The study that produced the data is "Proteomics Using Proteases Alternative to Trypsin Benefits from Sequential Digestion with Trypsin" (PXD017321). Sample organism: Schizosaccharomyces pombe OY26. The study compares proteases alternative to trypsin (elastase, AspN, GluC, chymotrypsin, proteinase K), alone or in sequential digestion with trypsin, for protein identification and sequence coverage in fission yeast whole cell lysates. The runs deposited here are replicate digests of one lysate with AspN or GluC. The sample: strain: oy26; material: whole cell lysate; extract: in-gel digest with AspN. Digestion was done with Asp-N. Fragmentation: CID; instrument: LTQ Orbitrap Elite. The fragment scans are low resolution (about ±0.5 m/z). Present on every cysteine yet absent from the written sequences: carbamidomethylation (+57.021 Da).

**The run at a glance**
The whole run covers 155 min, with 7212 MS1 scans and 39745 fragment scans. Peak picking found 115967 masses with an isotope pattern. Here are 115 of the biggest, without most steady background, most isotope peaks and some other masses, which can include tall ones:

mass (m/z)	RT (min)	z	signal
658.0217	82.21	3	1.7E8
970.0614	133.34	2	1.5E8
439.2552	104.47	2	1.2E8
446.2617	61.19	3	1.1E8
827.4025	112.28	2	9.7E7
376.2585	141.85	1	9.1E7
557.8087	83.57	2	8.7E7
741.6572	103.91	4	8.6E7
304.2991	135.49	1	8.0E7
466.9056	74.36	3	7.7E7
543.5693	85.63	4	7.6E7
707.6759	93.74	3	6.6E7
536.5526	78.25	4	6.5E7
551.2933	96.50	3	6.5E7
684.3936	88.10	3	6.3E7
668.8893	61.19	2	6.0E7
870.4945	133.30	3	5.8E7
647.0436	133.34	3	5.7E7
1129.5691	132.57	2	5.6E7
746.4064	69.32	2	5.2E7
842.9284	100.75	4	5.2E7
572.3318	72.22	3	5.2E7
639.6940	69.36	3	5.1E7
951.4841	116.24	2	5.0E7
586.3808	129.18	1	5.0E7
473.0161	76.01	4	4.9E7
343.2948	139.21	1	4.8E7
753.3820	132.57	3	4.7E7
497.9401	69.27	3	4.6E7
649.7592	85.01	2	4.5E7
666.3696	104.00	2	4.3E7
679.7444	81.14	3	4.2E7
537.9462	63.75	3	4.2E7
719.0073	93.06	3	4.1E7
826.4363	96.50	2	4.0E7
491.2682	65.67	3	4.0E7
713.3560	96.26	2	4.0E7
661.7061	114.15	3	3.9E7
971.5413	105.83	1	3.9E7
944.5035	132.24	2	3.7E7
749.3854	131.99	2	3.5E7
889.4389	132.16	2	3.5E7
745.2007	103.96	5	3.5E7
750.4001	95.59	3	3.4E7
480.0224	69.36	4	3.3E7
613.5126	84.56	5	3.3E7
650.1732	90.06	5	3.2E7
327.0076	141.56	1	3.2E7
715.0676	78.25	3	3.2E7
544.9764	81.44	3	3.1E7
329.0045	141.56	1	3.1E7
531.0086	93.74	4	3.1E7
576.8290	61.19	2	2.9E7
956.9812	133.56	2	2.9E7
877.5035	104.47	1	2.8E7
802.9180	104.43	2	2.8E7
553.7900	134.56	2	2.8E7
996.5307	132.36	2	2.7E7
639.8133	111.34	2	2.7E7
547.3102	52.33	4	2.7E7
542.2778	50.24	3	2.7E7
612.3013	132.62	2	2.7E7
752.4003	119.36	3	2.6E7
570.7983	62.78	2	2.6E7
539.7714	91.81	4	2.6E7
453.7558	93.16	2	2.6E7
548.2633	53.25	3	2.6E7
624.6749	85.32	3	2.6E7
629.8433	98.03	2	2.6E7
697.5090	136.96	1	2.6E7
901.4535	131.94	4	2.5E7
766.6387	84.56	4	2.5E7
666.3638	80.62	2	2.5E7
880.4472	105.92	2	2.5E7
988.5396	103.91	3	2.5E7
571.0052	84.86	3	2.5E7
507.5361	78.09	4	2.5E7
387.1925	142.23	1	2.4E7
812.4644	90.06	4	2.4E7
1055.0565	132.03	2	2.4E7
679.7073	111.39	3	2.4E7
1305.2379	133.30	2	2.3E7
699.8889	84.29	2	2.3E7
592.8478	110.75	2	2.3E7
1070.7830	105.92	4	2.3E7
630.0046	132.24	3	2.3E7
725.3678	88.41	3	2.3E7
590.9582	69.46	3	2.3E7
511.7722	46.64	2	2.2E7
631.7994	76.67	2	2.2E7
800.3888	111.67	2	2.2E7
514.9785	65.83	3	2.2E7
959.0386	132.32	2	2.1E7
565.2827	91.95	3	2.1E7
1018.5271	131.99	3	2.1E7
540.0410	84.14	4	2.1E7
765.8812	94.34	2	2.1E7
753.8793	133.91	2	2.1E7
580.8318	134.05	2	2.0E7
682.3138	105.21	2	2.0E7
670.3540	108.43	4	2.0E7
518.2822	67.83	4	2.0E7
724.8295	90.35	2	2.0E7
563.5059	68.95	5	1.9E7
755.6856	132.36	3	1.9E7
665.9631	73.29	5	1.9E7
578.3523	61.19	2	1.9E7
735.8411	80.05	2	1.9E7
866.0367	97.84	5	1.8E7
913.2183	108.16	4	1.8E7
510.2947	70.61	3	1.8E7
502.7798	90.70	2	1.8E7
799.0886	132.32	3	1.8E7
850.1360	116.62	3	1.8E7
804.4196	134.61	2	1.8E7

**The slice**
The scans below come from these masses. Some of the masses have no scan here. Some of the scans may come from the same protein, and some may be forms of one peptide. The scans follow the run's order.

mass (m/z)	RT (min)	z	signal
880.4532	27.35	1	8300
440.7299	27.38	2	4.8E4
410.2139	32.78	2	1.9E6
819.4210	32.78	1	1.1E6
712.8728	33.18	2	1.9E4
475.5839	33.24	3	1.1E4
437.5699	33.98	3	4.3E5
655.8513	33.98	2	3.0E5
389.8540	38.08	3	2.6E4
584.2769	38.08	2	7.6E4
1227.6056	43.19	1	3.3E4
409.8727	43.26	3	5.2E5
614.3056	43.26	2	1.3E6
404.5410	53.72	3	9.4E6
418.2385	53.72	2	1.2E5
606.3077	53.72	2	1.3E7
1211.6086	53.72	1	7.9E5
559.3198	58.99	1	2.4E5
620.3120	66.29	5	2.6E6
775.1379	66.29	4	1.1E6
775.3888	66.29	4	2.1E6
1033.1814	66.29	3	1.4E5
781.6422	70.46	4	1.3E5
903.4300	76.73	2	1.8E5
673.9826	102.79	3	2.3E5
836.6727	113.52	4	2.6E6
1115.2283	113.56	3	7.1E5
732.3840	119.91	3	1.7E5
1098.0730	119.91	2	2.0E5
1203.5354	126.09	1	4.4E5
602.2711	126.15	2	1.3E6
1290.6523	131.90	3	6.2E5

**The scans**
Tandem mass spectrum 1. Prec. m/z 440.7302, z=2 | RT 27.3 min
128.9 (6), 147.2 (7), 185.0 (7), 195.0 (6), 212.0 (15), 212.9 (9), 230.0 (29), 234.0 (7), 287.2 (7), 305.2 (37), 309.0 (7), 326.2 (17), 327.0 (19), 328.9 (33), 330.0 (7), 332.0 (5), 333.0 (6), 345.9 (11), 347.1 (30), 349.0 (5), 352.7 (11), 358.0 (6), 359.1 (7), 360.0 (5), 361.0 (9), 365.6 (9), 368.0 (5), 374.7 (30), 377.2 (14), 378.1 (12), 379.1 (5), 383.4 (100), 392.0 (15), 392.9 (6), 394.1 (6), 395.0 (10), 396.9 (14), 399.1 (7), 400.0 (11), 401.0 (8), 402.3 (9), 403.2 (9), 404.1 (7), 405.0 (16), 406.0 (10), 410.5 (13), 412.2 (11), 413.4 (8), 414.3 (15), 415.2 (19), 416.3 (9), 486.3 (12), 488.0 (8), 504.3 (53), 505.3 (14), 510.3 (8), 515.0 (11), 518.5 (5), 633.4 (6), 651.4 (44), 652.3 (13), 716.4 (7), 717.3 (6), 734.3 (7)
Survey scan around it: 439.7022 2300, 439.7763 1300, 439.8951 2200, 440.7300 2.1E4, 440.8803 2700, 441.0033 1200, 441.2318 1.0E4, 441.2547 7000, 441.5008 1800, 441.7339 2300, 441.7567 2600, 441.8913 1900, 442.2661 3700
Interpreted peaks:
* 147.2 = y1 +K
* 305.2 = y3 +GT
* 504.3 = y5 +AK
* 651.4 = y6 +F
* 383.4 = y7^2 +N
* 230.0 = b2 +DN
* 377.2 = b3 +F
* 734.3 = b7
* 287.2 = y3-H2O
* 212.0 = b2-H2O
* 359.1 = b3-H2O
* 716.4 = b7-H2O
* 505.3 = y5 iso1
* 652.3 = y6 iso1
Potential peptides:
1. DNFAKGTK [0.99]

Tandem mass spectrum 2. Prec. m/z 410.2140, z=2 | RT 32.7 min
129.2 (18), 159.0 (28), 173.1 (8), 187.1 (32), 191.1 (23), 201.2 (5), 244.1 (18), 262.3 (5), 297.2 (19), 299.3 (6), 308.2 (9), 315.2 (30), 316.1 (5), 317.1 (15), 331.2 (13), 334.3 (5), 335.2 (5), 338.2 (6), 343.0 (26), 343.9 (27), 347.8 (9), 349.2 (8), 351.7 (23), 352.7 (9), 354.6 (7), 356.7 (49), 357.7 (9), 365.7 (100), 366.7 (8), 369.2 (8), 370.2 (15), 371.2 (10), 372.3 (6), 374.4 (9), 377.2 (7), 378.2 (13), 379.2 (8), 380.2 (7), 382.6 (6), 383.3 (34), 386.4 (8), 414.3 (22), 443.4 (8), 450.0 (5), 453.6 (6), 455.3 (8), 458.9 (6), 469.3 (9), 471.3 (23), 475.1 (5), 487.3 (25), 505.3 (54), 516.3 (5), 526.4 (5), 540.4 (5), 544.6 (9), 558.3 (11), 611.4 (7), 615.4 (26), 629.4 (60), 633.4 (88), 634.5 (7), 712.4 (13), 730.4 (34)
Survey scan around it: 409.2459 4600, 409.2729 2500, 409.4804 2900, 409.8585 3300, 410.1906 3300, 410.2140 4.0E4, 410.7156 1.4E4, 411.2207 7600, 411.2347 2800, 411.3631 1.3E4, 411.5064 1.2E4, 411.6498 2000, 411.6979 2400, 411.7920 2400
Interpreted peaks:
* 191.1 = y2 +TA
* 349.2 = y4 +SA
* 505.3 = y6 +VG
* 633.4 = y7 +K
* 187.1 = b2 +DA
* 315.2 = b3 +K
* 414.3 = b4 +V
* 471.3 = b5 +G
* 558.3 = b6 +S
* 629.4 = b7 +A
* 730.4 = b8 +T
* 365.7 = b8^2
* 173.1 = y2-H2O
* 331.2 = y4-H2O
* 487.3 = y6-H2O
* 615.4 = y7-H2O
* 297.2 = b3-H2O
* 540.4 = b6-H2O
* 611.4 = b7-H2O
* 712.4 = b8-H2O
* 159.0 = a2
* 634.5 = y7 iso1
Potential peptides:
1. DAKVGSATA [0.99]

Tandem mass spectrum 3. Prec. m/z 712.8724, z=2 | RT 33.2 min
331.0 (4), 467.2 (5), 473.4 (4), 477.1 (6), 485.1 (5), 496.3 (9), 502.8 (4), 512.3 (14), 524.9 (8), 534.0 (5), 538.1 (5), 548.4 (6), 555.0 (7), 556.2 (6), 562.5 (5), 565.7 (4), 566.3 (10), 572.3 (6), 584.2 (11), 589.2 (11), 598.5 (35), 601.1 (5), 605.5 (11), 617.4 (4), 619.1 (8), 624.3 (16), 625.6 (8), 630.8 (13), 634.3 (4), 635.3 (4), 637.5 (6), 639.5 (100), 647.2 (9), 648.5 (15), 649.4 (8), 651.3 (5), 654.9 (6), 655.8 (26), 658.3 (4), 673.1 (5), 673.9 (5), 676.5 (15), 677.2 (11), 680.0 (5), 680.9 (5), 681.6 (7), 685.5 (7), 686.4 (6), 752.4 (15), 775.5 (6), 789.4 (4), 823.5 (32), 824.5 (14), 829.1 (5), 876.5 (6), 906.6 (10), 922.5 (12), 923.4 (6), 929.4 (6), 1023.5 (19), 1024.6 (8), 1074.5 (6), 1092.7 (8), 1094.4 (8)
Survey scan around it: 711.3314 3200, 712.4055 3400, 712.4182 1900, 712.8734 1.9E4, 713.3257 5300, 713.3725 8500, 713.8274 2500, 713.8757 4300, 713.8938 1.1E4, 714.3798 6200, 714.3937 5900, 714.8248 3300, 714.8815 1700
Interpreted peaks:
* 496.3 = y4
* 624.3 = y5 +K
* 752.4 = y6 +K
* 823.5 = y7 +A
* 922.5 = y8 +V
* 1023.5 = y9 +T
* 512.3 = y9^2
* 1094.4 = y10 +A
* 598.5 = y11^2 +T
* 655.8 = y12^2 +D
* 331.0 = b4
* 929.4 = b10
* 1092.7 = b11 +Y
* 639.5 = b13^2 +GK
* 485.1 = b6-H2O
* 584.2 = b7-H2O
* 1074.5 = b11-H2O
* 824.5 = y7 iso1
* 923.4 = y8 iso1
* 1024.6 = y9 iso1
Potential peptides:
1. GGDTATVAKKYGKE [0.99]

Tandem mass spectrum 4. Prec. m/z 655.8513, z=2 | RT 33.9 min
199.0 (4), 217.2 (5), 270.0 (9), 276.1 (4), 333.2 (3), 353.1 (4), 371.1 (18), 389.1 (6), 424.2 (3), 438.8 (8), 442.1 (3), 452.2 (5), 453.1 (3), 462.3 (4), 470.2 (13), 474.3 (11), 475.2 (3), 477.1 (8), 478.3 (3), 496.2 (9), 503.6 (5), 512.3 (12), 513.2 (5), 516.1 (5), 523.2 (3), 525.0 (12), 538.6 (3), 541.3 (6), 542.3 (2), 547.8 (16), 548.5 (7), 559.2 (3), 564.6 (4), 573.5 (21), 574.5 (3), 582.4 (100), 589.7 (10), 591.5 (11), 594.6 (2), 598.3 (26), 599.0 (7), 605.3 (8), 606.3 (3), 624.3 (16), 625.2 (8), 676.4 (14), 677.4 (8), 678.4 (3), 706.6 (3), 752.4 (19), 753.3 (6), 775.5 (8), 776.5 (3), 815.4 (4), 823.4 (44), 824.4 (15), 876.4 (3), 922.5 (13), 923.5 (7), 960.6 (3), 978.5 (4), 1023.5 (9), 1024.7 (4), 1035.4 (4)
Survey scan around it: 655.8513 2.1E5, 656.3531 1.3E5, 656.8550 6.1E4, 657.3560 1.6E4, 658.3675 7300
Relative to scan 3, the neutral mass is about 114.04 Da lighter. Recurring here: scan 3's y4, y5, y6, y7, y8, y9, y9^2 and y11^2. Shifted by that mass, divided by the ion's charge: that scan's b4 to 217.2 (b2 here), b10 to 815.4 (b8 here), b11 to 978.5 (b9 here), b13^2 to 582.4 (b11^2 here).
Interpreted peaks:
* 276.1 = y2 +KE
* 333.2 = y3 +G
* 496.2 = y4 +Y
* 624.3 = y5 +K
* 752.4 = y6 +K
* 823.4 = y7 +A
* 922.5 = y8 +V
* 1023.5 = y9 +T
* 512.3 = y9^2
* 547.8 = y10^2 +A
* 598.3 = y11^2 +T
* 217.2 = b2 +DT
* 389.1 = b4 +AT
* 559.2 = b6 +VA
* 815.4 = b8 +KK
* 978.5 = b9 +Y
* 1035.4 = b10 +G
* 582.4 = b11^2 +K
* 199.0 = b2-H2O
* 270.0 = b3-H2O
* 371.1 = b4-H2O
* 470.2 = b5-H2O
* 541.3 = b6-H2O
* 960.6 = b9-H2O
* 542.3 = b6-H2O iso1
* 625.2 = y5 iso1
* 753.3 = y6 iso1
* 824.4 = y7 iso1
* 923.5 = y8 iso1
* 1024.7 = y9 iso1
Potential peptides:
1. DTATVAKKYGKE [0.99]

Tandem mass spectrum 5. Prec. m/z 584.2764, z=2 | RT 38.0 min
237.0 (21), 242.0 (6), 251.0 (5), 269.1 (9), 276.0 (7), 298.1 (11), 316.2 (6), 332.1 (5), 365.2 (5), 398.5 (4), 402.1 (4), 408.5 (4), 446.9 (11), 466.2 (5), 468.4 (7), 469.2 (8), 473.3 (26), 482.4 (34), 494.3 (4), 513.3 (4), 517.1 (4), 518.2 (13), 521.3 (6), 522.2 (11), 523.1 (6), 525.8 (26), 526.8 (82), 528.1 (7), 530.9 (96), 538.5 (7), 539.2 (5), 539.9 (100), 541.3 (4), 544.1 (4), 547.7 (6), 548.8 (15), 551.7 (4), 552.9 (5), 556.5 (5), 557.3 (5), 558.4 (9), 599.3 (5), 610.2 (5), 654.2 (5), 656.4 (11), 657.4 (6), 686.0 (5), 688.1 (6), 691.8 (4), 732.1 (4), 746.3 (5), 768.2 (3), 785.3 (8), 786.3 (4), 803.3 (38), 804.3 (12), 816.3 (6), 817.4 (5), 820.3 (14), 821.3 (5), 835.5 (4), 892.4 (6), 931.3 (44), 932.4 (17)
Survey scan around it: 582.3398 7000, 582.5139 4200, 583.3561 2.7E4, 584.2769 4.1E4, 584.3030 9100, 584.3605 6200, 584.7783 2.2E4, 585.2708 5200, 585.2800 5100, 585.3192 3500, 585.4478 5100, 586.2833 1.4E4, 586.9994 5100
Interpreted peaks:
* 237.0 = y2 +FA
* 365.2 = y3 +K
* 610.2 = y6 +SSA
* 835.5 = y8 +PK
* 892.4 = y9 +G
* 446.9 = y9^2
* 526.8 = y10^2 +C
* 276.0 = b2 +DC
* 803.3 = b8
* 931.3 = b9 +K
* 539.9 = b10^2 +F
* 785.3 = b8-H2O
* 402.1 = a4
* 804.3 = b8 iso1
* 932.4 = b9 iso1
Potential peptides:
1. DCGPKSSAKFA [0.99]

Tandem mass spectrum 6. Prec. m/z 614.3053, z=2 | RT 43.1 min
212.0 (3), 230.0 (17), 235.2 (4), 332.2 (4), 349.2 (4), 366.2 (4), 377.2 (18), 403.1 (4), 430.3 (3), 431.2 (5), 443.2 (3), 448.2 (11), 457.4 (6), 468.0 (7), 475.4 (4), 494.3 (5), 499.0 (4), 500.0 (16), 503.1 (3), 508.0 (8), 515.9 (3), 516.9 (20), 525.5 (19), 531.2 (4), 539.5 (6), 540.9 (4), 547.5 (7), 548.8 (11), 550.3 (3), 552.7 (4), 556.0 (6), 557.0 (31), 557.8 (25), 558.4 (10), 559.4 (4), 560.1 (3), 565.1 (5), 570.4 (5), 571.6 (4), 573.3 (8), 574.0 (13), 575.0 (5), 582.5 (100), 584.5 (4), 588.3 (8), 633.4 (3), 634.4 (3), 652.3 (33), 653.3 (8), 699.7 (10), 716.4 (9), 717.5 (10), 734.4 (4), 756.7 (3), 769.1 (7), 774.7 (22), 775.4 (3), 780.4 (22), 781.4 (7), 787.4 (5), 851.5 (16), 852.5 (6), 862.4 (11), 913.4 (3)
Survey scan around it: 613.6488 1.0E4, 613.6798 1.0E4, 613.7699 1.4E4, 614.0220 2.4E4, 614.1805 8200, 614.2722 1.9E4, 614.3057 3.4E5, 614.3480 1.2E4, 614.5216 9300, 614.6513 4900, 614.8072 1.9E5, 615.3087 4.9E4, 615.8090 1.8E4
Relative to scan 1, the neutral mass is about 347.15 Da heavier. Shared peaks include that scan's b2, b3 and b7. Shifted by that mass, divided by the ion's charge: scan 1's y1 to 494.3 (y4 here), y3 to 652.3 (y6 here), y5 to 851.5 (y8 here), y7^2 to 557.0 (y10^2 here).
Interpreted peaks:
* 366.2 = y3 +SM[Oxidation]L
* 494.3 = y4 +K
* 652.3 = y6 +GT
* 780.4 = y7 +K
* 851.5 = y8 +A
* 500.0 = y9^2 +F
* 557.0 = y10^2 +N
* 230.0 = b2 +DN
* 377.2 = b3 +F
* 448.2 = b4 +A
* 633.4 = b6 +KG
* 734.4 = b7 +T
* 862.4 = b8 +K
* 548.8 = b10^2 +SM[Oxidation]
* 634.4 = y6-H2O
* 212.0 = b2-H2O
* 430.3 = b4-H2O
* 431.2 = b4-NH3
* 716.4 = b7-H2O
* 653.3 = y6 iso1
* 781.4 = y7 iso1
* 852.5 = y8 iso1
Potential peptides:
1. DNFAKGTKSM[Oxidation]L [0.99]

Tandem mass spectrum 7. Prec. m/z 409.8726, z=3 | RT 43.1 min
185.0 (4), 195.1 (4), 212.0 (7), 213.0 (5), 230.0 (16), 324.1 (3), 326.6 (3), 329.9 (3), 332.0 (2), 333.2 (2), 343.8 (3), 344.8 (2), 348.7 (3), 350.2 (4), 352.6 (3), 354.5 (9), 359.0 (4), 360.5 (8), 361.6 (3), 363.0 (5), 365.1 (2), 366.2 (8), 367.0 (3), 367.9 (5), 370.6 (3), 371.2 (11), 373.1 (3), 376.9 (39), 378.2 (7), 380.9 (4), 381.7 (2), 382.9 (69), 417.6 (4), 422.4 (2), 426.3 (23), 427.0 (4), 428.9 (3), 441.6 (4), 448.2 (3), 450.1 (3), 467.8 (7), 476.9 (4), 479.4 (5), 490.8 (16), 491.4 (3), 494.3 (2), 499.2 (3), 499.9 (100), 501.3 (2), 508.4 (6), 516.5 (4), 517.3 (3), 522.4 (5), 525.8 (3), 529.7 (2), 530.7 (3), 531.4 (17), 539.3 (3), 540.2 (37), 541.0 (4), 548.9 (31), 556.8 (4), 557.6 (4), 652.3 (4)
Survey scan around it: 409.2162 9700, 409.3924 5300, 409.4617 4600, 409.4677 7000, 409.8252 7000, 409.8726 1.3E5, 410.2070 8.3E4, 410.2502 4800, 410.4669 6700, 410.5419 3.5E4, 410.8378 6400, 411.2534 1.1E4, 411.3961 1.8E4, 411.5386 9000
The same neutral mass as scan 6, at another charge and at about the same time. Shared peaks include scan 6's b2, b3, b4, b10^2, y4, y6 and y9^2.
Interpreted peaks:
* 494.3 = y4
* 652.3 = y6 +GT
* 426.3 = y8^2 +AK
* 499.9 = y9^2 +F
* 230.0 = b2 +DN
* 376.9 = b3 +F
* 448.2 = b4 +A
* 548.9 = b10^2
* 490.8 = y9-H2O^2
Potential peptides:
1. DNFAKGTKSM[Oxidation]L [0.99]

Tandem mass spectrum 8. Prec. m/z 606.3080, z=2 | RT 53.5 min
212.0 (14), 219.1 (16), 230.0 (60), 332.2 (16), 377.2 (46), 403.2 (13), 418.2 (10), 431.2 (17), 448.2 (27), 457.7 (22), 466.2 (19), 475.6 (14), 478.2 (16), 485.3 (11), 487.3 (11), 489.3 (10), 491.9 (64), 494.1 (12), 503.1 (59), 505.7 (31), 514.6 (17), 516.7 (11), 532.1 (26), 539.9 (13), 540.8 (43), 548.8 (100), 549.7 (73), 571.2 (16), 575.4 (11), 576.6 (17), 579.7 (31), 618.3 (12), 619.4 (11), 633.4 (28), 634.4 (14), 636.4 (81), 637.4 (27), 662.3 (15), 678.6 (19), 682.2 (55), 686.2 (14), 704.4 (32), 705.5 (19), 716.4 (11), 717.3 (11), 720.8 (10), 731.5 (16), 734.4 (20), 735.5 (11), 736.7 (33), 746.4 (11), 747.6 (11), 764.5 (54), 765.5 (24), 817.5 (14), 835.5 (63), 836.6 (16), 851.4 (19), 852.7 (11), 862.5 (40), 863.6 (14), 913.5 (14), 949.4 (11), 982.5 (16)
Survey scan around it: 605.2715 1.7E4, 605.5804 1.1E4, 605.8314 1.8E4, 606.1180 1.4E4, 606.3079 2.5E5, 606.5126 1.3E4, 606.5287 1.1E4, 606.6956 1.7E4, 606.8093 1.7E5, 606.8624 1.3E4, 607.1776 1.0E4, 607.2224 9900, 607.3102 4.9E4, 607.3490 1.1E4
Relative to scan 7, this peptide measures about 15.99 Da lighter. Recurring here: scan 7's b2, b3 and b4. Shifted by that mass, divided by the ion's charge: that scan's b10^2 to 540.8, y4 to 478.2, y6 to 636.4, y9^2 to 491.9.
Interpreted peaks:
* 478.2 = y4
* 636.4 = y6 +GT
* 764.5 = y7 +K
* 835.5 = y8 +A
* 982.5 = y9 +F
* 491.9 = y9^2
* 548.8 = y10^2 +N
* 230.0 = b2 +DN
* 377.2 = b3 +F
* 448.2 = b4 +A
* 633.4 = b6 +KG
* 734.4 = b7 +T
* 862.5 = b8 +K
* 949.4 = b9 +S
* 540.8 = b10^2 +M
* 332.2 = y3-H2O
* 618.3 = y6-H2O
* 746.4 = y7-H2O
* 817.5 = y8-H2O
* 212.0 = b2-H2O
* 431.2 = b4-NH3
* 716.4 = b7-H2O
* 634.4 = b6 iso1
* 637.4 = y6 iso1
* 735.5 = b7 iso1
* 765.5 = y7 iso1
* 836.6 = y8 iso1
* 863.6 = b8 iso1
Potential peptides:
1. DNFAKGTKSML [0.99]

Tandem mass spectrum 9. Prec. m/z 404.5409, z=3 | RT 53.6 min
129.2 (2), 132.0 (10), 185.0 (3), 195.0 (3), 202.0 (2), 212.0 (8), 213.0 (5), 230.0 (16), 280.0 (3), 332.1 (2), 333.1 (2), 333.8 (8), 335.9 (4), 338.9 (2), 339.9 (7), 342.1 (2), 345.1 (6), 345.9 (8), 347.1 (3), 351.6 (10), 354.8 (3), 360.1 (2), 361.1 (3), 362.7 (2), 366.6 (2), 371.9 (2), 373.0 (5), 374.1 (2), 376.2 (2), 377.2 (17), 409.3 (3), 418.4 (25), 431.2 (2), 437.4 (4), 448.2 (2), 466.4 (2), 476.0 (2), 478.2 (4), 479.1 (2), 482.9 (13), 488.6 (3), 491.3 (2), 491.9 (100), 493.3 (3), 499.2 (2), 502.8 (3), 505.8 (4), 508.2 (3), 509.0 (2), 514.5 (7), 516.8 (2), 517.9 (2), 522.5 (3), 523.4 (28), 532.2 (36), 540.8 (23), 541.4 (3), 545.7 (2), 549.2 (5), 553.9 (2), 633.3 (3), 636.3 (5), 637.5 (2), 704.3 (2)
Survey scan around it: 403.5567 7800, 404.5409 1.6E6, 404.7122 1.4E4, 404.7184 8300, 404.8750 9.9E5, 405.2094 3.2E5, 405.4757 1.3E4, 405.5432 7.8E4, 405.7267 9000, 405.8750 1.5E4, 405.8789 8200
The same neutral mass as scan 8, at another charge and at about the same time. Shared peaks include that scan's b2, b3, b4, b6, b10^2, y4, y6 and y9^2.
Interpreted peaks:
* 132.0 = y1 +L
* 478.2 = y4 +KSM
* 636.3 = y6 +GT
* 418.4 = y8^2 +AK
* 491.9 = y9^2 +F
* 230.0 = b2 +DN
* 377.2 = b3 +F
* 448.2 = b4 +A
* 633.3 = b6 +KG
* 540.8 = b10^2
* 482.9 = y9-H2O^2
* 212.0 = b2-H2O
* 532.2 = b10-H2O^2 or b10-NH3^2
Potential peptides:
1. DNFAKGTKSML [0.99]

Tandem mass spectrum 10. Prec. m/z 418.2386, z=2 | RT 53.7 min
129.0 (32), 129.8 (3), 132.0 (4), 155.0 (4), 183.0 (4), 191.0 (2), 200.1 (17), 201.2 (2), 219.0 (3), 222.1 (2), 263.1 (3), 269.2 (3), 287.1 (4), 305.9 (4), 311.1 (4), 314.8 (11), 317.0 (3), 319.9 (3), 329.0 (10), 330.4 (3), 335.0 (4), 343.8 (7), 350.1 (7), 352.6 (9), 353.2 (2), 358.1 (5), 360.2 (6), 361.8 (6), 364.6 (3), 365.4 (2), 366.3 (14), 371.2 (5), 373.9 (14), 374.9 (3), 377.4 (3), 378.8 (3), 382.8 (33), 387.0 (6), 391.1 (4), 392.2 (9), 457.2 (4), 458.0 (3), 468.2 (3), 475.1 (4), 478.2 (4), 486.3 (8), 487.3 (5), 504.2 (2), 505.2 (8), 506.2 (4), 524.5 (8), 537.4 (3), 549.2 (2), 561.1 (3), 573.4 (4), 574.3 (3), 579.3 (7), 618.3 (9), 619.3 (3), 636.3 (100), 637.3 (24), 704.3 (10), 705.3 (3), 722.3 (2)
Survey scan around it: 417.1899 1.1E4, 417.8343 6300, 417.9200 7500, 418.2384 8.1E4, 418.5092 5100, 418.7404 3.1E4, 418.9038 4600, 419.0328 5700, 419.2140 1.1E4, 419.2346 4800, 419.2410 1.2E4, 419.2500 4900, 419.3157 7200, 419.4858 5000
Relative to scan 9, the neutral mass is about 376.14 Da lighter. The two peak together, so the shorter may have broken off the longer in the ion source. Shared peaks include scan 9's y1, y4 and y6. Shifted by that mass, divided by the ion's charge: scan 9's b10^2 to 352.6 (b7^2 here).
Interpreted peaks:
* 132.0 = y1 +L
* 263.1 = y2 +M
* 350.1 = y3 +S
* 478.2 = y4 +K
* 579.3 = y5 +T
* 636.3 = y6 +G
* 382.8 = y7^2 +K
* 200.1 = b2 +AK
* 358.1 = b4 +GT
* 486.3 = b5 +K
* 573.4 = b6 +S
* 704.3 = b7 +M
* 352.6 = b7^2
* 618.3 = y6-H2O
* 183.0 = b2-NH3
* 468.2 = b5-H2O
* 637.3 = y6 iso1
* 705.3 = b7 iso1
Potential peptides:
1. AKGTKSML [0.99]

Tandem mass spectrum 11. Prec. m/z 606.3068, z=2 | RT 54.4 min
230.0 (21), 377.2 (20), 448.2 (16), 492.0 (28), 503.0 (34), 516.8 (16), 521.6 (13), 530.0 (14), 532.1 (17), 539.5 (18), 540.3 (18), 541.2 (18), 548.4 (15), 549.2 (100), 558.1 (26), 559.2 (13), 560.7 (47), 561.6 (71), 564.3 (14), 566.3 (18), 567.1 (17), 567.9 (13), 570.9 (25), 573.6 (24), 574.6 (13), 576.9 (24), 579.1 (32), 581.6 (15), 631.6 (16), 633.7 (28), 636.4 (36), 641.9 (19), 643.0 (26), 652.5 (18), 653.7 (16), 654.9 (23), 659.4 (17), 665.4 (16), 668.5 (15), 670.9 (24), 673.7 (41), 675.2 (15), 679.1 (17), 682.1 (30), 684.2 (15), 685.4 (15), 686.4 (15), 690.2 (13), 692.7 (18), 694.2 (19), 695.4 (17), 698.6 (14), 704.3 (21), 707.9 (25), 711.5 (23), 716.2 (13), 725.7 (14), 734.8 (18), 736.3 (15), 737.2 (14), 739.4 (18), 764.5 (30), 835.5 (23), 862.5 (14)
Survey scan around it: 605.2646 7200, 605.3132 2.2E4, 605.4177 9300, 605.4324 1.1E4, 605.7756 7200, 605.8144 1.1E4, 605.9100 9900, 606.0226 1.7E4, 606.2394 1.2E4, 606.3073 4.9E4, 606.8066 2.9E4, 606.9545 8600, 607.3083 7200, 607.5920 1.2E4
Same neutral mass as scan 9, in a different charge state. Shared peaks include scan 9's b3, b4, y6 and y9^2.
Interpreted peaks:
* 636.4 = y6
* 764.5 = y7 +K
* 835.5 = y8 +A
* 492.0 = y9^2 +F
* 549.2 = y10^2 +N
* 377.2 = b3 +DNF
* 448.2 = b4 +A
* 862.5 = b8
Potential peptides:
1. DNFAKGTKSML [0.99]

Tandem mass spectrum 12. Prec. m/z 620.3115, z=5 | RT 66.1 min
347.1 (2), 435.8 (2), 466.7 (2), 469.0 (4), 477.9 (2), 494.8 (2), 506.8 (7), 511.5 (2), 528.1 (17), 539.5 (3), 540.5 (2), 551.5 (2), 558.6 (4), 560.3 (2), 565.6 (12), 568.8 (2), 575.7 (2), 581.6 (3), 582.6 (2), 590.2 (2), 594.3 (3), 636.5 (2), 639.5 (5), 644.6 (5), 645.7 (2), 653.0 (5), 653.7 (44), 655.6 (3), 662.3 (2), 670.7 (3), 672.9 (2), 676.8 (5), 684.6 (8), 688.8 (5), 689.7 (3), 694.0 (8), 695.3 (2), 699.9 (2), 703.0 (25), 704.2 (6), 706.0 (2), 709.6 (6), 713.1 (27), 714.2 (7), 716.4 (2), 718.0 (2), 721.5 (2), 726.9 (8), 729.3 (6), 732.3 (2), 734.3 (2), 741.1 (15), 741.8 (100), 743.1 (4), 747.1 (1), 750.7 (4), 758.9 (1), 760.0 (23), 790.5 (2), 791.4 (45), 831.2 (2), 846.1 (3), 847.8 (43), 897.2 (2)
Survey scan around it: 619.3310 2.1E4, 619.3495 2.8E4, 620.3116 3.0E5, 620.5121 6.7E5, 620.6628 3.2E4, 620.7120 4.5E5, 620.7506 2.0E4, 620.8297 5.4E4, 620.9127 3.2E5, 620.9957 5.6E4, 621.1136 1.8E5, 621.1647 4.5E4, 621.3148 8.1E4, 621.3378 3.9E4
Interpreted peaks:
* 684.6 = y13^2
* 713.1 = y14^2 +G
* 741.8 = y15^2 +G
* 528.1 = y16^3 +V
* 847.8 = y17^2 +I
* 565.6 = y17^3
* 897.2 = y18^2 +V
* 347.1 = b3 +DAC
* 653.7 = b12^2
* 703.0 = b13^2 +V
* 694.0 = b13-H2O^2
Potential peptides:
1. DACVKTCEAGNVVIVGGGDTATVAKKYGKE [0.90]

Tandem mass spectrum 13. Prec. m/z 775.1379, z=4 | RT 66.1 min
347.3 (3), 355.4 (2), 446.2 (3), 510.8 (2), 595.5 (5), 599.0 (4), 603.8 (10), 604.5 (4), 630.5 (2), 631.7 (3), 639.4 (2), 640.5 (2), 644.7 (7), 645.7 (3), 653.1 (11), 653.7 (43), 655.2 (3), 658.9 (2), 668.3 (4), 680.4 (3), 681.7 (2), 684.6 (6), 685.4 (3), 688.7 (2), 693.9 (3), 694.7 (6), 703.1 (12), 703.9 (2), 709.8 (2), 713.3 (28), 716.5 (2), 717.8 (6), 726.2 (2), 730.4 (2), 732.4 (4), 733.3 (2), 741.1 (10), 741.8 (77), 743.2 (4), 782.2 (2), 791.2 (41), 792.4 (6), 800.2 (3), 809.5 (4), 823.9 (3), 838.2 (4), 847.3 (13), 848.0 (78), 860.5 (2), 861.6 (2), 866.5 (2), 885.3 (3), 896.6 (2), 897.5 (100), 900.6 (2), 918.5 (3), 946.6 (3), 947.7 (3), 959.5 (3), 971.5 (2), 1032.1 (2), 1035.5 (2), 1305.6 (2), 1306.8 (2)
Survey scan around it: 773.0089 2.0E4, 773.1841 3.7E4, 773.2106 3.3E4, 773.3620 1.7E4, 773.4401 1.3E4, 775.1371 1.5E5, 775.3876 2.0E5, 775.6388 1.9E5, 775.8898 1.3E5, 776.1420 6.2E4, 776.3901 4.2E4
Same neutral mass as scan 12, at another charge and at about the same time. The peaks in common include scan 12's b3, b12^2, b13^2, y13^2, y14^2 and y15^2.
Interpreted peaks:
* 684.6 = y13^2
* 713.3 = y14^2 +G
* 741.8 = y15^2 +G
* 791.2 = y16^2 +V
* 847.3 = y17^2 +I
* 946.6 = y19^2 +VV
* 347.3 = b3 +DAC
* 446.2 = b4 +V
* 603.8 = b11^2
* 653.7 = b12^2 +V
* 703.1 = b13^2 +V
Potential peptides:
1. DACVKTCEAGNVVIVGGGDTATVAKKYGKE [0.90]

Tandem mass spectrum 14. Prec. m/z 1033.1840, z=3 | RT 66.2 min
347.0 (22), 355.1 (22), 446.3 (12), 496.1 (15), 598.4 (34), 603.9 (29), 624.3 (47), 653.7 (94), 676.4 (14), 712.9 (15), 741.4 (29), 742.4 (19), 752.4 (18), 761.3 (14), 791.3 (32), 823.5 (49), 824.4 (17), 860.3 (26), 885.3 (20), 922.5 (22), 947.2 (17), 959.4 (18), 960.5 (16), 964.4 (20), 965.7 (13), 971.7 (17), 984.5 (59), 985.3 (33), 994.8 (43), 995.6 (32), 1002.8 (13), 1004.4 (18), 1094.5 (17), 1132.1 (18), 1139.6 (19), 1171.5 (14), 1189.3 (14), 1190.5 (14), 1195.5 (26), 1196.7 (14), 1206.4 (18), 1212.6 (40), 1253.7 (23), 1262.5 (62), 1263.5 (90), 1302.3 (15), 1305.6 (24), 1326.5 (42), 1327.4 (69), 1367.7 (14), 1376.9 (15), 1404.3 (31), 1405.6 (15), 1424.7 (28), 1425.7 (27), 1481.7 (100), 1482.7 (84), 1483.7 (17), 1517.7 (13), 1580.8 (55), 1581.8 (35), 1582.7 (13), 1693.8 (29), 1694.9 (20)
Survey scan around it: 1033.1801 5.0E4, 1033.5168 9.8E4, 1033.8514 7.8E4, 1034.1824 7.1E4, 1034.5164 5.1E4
Same neutral mass as scan 13, at another charge and at about the same time. The peaks in common include scan 13's b3, b4, b11^2, b12^2, y14^2, y15^2 and y16^2.
Interpreted peaks:
* 496.1 = y4
* 624.3 = y5 +K
* 752.4 = y6 +K
* 823.5 = y7 +A
* 922.5 = y8 +V
* 1094.5 = y10 +AT
* 1195.5 = y11 +T
* 1367.7 = y13 +GD
* 1424.7 = y14 +G
* 712.9 = y14^2
* 1481.7 = y15 +G
* 741.4 = y15^2
* 1580.8 = y16 +V
* 791.3 = y16^2
* 1693.8 = y17 +I
* 1132.1 = y23^2
* 1262.5 = y25^2 +TC
* 1326.5 = y26^2 +K
* 347.0 = b3 +DAC
* 446.3 = b4 +V
* 964.4 = b8
* 1206.4 = b11 +AGN
* 603.9 = b11^2
* 1305.6 = b12 +V
* 653.7 = b12^2
* 1404.3 = b13 +V
* 1517.7 = b14 +I
* 1002.8 = b20^2
* 984.5 = b29^3
* 1253.7 = y25-H2O^2
* 1189.3 = b11-NH3
* 598.4 = y18^3 or y11^2
* 824.4 = y7 iso1
* 1196.7 = y11 iso1
* 1425.7 = y14 iso1
* 1482.7 = y15 iso1
* 1581.8 = y16 iso1
* 1694.9 = y17 iso1
Potential peptides:
1. DACVKTCEAGNVVIVGGGDTATVAKKYGKE [0.99]

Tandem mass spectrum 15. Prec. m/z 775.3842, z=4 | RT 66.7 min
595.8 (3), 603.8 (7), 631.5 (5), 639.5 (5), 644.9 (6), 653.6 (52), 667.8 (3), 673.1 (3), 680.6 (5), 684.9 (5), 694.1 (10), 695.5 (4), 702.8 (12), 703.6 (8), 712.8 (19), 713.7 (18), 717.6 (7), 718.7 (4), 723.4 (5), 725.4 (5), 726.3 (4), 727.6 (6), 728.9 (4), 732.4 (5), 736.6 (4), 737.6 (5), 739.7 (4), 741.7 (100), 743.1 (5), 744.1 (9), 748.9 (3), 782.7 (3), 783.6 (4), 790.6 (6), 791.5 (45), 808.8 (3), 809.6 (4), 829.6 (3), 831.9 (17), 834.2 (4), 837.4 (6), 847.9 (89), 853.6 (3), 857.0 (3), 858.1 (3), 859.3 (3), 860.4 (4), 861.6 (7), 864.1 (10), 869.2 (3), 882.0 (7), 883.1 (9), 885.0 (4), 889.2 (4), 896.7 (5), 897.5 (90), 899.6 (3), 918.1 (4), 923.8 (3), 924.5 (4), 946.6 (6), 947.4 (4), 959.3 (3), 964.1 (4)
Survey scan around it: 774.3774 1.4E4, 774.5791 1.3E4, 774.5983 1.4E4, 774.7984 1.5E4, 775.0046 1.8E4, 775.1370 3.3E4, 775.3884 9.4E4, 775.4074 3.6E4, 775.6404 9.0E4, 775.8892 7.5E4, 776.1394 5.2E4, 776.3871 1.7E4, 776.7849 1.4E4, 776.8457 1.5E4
Interpreted peaks: -
Potential peptides: none found

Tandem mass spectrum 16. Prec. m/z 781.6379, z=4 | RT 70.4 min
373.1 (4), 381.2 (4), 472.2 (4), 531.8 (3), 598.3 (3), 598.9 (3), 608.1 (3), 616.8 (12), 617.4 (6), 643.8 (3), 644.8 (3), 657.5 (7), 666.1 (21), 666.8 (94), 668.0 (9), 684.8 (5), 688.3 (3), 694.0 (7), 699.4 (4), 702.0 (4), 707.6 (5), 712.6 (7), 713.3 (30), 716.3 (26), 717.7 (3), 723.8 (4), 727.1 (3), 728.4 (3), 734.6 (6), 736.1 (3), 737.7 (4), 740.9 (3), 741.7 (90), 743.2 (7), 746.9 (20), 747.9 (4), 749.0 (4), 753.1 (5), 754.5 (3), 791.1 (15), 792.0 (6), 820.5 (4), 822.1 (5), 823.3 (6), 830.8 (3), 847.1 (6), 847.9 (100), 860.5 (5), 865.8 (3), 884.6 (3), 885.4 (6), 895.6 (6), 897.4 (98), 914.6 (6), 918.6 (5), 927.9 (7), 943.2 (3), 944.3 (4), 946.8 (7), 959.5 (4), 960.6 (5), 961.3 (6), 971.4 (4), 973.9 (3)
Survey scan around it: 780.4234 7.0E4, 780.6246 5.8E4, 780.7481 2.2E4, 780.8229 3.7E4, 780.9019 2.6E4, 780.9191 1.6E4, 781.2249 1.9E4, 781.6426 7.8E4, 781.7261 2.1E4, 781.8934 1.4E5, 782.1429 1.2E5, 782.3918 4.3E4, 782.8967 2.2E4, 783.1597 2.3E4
Interpreted peaks:
* 713.3 = y14^2
* 741.7 = y15^2 +G
* 791.1 = y16^2 +V
* 847.9 = y17^2 +I
* 897.4 = y18^2 +V
* 373.1 = b3 +[Delta:H(2)C(2)]-DAC
* 472.2 = b4 +V
* 616.8 = b11^2
* 666.8 = b12^2 +V
* 716.3 = b13^2 +V
Potential peptides:
1. [Delta:H(2)C(2)]-DACVKTCEAGNVVIVGGGDTATVAKKYGKE [0.35]

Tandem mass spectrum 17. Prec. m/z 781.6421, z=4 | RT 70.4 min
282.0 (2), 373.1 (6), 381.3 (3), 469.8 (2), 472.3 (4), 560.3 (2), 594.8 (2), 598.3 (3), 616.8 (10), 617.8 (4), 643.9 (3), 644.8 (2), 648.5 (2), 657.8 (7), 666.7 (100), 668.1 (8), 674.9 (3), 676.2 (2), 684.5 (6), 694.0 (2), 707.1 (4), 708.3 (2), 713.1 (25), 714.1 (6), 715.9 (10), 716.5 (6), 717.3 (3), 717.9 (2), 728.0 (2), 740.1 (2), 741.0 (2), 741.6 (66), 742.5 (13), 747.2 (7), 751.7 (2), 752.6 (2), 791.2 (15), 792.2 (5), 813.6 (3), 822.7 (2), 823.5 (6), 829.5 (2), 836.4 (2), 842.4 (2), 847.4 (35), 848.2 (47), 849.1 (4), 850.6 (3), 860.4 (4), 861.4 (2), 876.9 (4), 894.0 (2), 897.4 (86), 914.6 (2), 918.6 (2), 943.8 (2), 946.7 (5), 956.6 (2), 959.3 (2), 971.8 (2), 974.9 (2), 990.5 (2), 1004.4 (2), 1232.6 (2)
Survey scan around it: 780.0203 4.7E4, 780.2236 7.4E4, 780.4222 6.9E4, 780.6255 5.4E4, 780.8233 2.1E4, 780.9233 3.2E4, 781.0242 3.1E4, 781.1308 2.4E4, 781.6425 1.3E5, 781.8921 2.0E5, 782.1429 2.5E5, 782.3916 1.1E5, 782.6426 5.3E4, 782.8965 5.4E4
Compared with scan 14, this peptide measures about 26.01 Da heavier. The peaks in common include that scan's y7, y14^2, y15^2 and y16^2. Shifted by that mass, divided by the ion's charge: that scan's b3 to 373.1, b4 to 472.3, b8 to 990.5, b11 to 1232.6, b11^2 to 616.8.
Interpreted peaks:
* 823.5 = y7
* 713.1 = y14^2
* 741.6 = y15^2 +G
* 791.2 = y16^2 +V
* 847.4 = y17^2 +I
* 897.4 = y18^2 +V
* 946.7 = y19^2 +V
* 373.1 = b3 +[Delta:H(2)C(2)]-DAC
* 472.3 = b4 +V
* 990.5 = b8
* 1232.6 = b11 +AGN
* 616.8 = b11^2
* 666.7 = b12^2 +V
* 715.9 = b13^2 +V
* 850.6 = b16^2 +IVG
Potential peptides:
1. [Delta:H(2)C(2)]-DACVKTCEAGNVVIVGGGDTATVAKKYGKE [0.85]

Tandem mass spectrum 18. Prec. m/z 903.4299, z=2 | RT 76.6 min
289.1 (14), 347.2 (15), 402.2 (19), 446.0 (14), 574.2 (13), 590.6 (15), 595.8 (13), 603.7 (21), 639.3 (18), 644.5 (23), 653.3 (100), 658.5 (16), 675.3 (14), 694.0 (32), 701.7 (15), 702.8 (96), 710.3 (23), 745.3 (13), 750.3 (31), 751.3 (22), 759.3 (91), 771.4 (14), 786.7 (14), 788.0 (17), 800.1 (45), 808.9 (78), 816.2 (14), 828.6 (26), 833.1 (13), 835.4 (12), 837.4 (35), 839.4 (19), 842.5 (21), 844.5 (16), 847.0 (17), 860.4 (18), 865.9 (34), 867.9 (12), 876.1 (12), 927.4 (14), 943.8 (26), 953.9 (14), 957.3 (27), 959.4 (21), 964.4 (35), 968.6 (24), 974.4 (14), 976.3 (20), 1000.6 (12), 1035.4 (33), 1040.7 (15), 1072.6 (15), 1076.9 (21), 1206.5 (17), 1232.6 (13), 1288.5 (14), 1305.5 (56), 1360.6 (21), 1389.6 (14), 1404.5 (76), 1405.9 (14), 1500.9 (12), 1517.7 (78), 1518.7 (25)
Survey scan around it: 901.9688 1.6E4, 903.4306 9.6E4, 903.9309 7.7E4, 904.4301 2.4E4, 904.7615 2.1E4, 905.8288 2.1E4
Compared with scan 12, the neutral mass is about 1291.68 Da lighter. The peaks in common include scan 12's b3, b12^2 and b13^2.
Interpreted peaks:
* 289.1 = y4
* 402.2 = y5 +I
* 771.4 = y9
* 842.5 = y10 +A
* 1232.6 = y13 +TCE
* 1360.6 = y14 +K
* 347.2 = b3 +DAC
* 446.0 = b4 +V
* 574.2 = b5 +K
* 675.3 = b6 +T
* 835.4 = b7 +C
* 964.4 = b8 +E
* 1035.4 = b9 +A
* 1206.5 = b11 +GN
* 603.7 = b11^2
* 1305.5 = b12 +V
* 653.3 = b12^2
* 1404.5 = b13 +V
* 702.8 = b13^2
* 1517.7 = b14 +I
* 759.3 = b14^2
* 808.9 = b15^2 +V
* 837.4 = b16^2 +G
* 865.9 = b17^2 +G
* 1288.5 = b12-NH3
* 1518.7 = b14 iso1
Potential peptides:
1. DACVKTCEAGNVVIVGGG [0.99]

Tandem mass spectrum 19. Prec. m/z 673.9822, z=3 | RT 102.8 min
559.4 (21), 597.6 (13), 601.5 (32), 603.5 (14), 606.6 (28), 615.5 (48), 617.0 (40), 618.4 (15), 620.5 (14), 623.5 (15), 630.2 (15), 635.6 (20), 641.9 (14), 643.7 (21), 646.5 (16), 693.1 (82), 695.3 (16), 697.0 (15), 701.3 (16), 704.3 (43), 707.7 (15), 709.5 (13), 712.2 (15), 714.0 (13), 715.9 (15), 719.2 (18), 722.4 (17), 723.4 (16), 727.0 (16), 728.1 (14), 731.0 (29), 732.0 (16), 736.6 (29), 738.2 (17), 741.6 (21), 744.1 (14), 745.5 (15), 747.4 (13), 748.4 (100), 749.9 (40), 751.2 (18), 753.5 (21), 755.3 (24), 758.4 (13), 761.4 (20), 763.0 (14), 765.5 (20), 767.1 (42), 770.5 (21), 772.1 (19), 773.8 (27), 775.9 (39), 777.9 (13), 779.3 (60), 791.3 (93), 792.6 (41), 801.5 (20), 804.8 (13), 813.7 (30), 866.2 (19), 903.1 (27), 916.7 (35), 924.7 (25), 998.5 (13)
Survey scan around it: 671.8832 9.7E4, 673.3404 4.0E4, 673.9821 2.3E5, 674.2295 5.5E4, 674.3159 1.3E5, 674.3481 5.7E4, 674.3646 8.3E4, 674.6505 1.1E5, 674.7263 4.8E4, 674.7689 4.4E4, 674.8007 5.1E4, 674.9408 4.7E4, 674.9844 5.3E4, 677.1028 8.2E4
Interpreted peaks:
* 791.3 = y7
* 801.5 = b9
* 615.5 = b13^2
* 749.9 = b16^2 +PDG
* 916.7 = b18^2 +WM[Oxidation]
Potential peptides:
1. DAKVGSATAEEGIPDGWM[Oxidation]GL [0.60]

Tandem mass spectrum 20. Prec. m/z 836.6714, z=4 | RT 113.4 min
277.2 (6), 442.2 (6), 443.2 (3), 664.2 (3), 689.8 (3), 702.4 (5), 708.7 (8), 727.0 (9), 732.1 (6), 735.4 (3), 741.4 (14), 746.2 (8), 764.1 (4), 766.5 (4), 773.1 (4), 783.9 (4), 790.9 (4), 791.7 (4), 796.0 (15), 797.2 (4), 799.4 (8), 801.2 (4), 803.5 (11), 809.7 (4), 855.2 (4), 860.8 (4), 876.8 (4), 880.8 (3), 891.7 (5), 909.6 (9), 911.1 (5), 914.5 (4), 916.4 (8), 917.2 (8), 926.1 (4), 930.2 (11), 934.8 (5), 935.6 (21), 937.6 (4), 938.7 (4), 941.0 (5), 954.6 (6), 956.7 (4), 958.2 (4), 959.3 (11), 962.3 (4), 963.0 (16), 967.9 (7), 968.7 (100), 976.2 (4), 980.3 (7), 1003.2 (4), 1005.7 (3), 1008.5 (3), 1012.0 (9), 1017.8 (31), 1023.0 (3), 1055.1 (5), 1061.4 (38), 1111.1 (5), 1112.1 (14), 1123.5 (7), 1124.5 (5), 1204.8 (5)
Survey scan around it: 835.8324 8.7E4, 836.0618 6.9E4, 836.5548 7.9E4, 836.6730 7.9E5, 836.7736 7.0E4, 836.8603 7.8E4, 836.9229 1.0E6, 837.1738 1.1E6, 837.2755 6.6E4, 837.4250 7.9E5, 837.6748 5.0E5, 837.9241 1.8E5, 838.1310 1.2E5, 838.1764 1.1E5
Interpreted peaks:
* 442.2 = y3 +FEF
* 766.5 = y7
* 937.6 = y9 +NG
* 1123.5 = y10 +W
* 954.6 = b18^2
* 1111.1 = b21^2 +TIV
* 741.4 = b21^3
* 916.4 = b26^3
* 277.2 = y2-H2O
* 803.5 = b8 or b22^3
* 1061.4 = b20^2 or b10-NH3
* 1124.5 = y10 iso1
Potential peptides:
1. DCGPKSSAKFAEVITTSKTIVWNGPAGVFEF [0.90]

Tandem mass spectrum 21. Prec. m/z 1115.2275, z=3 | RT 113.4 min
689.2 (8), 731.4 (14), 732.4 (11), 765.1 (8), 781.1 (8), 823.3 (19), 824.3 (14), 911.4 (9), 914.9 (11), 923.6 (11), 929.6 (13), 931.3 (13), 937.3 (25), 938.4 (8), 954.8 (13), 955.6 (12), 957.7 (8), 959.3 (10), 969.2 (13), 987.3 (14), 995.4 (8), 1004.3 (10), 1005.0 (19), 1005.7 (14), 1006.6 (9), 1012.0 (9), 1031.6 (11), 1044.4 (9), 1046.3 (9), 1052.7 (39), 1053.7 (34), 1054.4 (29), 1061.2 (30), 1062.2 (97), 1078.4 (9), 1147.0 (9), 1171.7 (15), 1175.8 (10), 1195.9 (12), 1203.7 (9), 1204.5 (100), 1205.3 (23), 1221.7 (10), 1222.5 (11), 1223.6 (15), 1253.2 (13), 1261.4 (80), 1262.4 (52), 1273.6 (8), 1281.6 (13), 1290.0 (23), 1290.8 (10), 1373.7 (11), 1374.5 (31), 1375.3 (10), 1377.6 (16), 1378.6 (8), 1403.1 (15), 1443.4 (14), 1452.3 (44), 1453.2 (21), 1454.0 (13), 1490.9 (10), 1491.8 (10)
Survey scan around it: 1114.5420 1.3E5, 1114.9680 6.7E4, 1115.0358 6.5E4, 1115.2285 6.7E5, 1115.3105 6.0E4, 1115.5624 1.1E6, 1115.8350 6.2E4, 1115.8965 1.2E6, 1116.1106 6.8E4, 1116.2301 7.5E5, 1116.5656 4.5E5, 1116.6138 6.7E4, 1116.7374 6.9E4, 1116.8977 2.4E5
Interpreted peaks:
* 823.3 = y8
* 937.3 = y9 +N
* 1222.5 = y11 +VW
* 931.3 = b9
* 1078.4 = b10 +F
* 1377.6 = b13 +AEV
* 1490.9 = b14 +I
* 954.8 = b18^2
* 1005.0 = b19^2 +T
* 1204.5 = b22^2 +IVW
* 1261.4 = b23^2 +N
* 1373.7 = b26^2 +GPA
* 1052.7 = b20-H2O^2
* 938.4 = y9 iso1
* 1378.6 = b13 iso1
* 1491.8 = b14 iso1
Potential peptides:
1. DCGPKSSAKFAEVITTSKTIVWNGPAGVFEF [0.90]

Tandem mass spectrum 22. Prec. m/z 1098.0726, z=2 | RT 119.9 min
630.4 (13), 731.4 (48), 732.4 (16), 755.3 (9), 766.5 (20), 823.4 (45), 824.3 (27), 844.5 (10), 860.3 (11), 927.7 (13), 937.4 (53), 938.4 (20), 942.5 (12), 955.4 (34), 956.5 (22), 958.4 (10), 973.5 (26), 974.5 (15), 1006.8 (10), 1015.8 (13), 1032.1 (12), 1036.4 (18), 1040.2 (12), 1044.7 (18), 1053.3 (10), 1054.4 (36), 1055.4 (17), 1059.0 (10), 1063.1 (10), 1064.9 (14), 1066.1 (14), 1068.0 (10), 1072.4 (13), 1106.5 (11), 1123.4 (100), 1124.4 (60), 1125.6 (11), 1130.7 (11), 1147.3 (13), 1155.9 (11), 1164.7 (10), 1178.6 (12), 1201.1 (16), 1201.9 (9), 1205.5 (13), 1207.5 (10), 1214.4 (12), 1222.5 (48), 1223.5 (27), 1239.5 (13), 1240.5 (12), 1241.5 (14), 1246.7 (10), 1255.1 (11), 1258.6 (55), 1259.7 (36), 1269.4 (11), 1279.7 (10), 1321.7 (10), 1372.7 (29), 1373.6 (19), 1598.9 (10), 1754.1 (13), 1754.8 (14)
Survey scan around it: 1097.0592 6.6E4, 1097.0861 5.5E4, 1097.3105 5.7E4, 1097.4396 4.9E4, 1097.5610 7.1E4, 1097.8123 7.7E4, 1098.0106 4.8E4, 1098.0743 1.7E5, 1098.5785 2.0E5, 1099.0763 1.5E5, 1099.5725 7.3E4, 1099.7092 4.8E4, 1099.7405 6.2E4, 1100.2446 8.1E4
Relative to scan 21, the neutral mass is about 1148.53 Da lighter. Shared peaks include that scan's y8, y9 and y11.
Interpreted peaks:
* 823.4 = y8
* 937.4 = y9 +N
* 1123.4 = y10 +W
* 1222.5 = y11 +V
* 860.3 = b8
* 973.5 = b9 +I
* 1072.4 = b10 +V
* 1258.6 = b11 +W
* 1372.7 = b12 +N
* 1205.5 = y11-NH3
* 955.4 = b9-H2O
* 731.4 = a7
* 824.3 = y8 iso1
* 938.4 = y9 iso1
* 974.5 = b9 iso1
* 1124.4 = y10 iso1
* 1223.5 = y11 iso1
* 1259.7 = b11 iso1
* 1373.6 = b12 iso1
Potential peptides:
1. EVITTSKTIVWNGPAGVFEF [0.90]

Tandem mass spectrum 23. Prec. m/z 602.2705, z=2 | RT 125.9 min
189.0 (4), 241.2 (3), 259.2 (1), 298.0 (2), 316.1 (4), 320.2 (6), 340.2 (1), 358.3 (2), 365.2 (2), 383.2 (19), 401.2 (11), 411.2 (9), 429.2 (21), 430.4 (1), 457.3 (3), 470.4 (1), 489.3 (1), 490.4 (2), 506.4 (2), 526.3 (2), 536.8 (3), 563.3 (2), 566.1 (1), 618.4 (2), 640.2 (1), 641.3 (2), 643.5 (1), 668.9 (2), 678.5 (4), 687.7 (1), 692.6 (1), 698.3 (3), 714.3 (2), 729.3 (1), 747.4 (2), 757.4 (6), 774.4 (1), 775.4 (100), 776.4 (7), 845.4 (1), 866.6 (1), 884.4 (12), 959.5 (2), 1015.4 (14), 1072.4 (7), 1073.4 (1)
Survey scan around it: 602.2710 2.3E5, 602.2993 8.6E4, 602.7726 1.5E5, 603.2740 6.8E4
Interpreted peaks:
* 189.0 = y2 +GL
* 320.2 = y3 +M
* 678.5 = y6 +DGW
* 775.4 = y7 +P
* 316.1 = b3 +EEG
* 429.2 = b4 +I
* 526.3 = b5 +P
* 641.3 = b6 +D
* 698.3 = b7 +G
* 884.4 = b8 +W
* 1015.4 = b9 +M
* 1072.4 = b10 +G
* 757.4 = y7-H2O
* 241.2 = b2-H2O
* 411.2 = b4-H2O
* 401.2 = a4
* 430.4 = b4 iso1
* 776.4 = y7 iso1
* 1073.4 = b10 iso1
Potential peptides:
1. EEGIPDGWMGL [0.99]

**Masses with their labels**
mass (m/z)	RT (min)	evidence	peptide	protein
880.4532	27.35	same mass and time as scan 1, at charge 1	DNFAKGTK	pgk1
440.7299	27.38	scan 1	DNFAKGTK	pgk1
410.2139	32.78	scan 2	DAKVGSATA	pgk1
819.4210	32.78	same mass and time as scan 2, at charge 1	DAKVGSATA	pgk1
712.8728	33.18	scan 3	GGDTATVAKKYGKE	pgk1
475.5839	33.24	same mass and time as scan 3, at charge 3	GGDTATVAKKYGKE	pgk1
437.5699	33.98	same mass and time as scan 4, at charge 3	DTATVAKKYGKE	pgk1
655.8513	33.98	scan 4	DTATVAKKYGKE	pgk1
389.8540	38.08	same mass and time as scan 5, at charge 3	DCGPKSSAKFA	pgk1
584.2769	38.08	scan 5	DCGPKSSAKFA	pgk1
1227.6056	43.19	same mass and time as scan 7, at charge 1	DNFAKGTKSM[Oxidation]L	pgk1
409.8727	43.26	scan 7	DNFAKGTKSM[Oxidation]L	pgk1
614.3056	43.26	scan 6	DNFAKGTKSM[Oxidation]L	pgk1
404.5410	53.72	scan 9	DNFAKGTKSML	pgk1
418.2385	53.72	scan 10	AKGTKSML	pgk1
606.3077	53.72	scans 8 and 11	DNFAKGTKSML	pgk1
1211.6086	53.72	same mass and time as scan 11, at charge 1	DNFAKGTKSML	pgk1
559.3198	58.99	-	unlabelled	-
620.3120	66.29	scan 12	DACVKTCEAGNVVIVGGGDTATVAKKYGKE	pgk1
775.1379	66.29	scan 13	DACVKTCEAGNVVIVGGGDTATVAKKYGKE	pgk1
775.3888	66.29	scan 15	unlabelled	-
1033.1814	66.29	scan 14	DACVKTCEAGNVVIVGGGDTATVAKKYGKE	pgk1
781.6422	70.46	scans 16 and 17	[Delta:H(2)C(2)]-DACVKTCEAGNVVIVGGGDTATVAKKYGKE	pgk1
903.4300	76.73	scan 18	DACVKTCEAGNVVIVGGG	pgk1
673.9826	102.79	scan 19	DAKVGSATAEEGIPDGWM[Oxidation]GL (uncertain)	pgk1, if the peptide is right
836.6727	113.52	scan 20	DCGPKSSAKFAEVITTSKTIVWNGPAGVFEF	pgk1
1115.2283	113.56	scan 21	DCGPKSSAKFAEVITTSKTIVWNGPAGVFEF	pgk1
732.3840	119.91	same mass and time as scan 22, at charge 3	EVITTSKTIVWNGPAGVFEF	pgk1
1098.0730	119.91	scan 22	EVITTSKTIVWNGPAGVFEF	pgk1
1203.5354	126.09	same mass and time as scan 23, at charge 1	EEGIPDGWMGL	pgk1
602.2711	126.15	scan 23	EEGIPDGWMGL	pgk1
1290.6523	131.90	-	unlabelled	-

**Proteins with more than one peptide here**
- Scans 1, 2, 3, 4, 5, 6, 7, 8, 9, 10, 11, 12, 13, 14, 17, 18, 20, 21, 22 and 23: 12 peptides of Phosphoglycerate kinase (pgk1, O60101). These scans cover residues 292-383 of its 414 residues. Scans 16 and 19 may belong here too.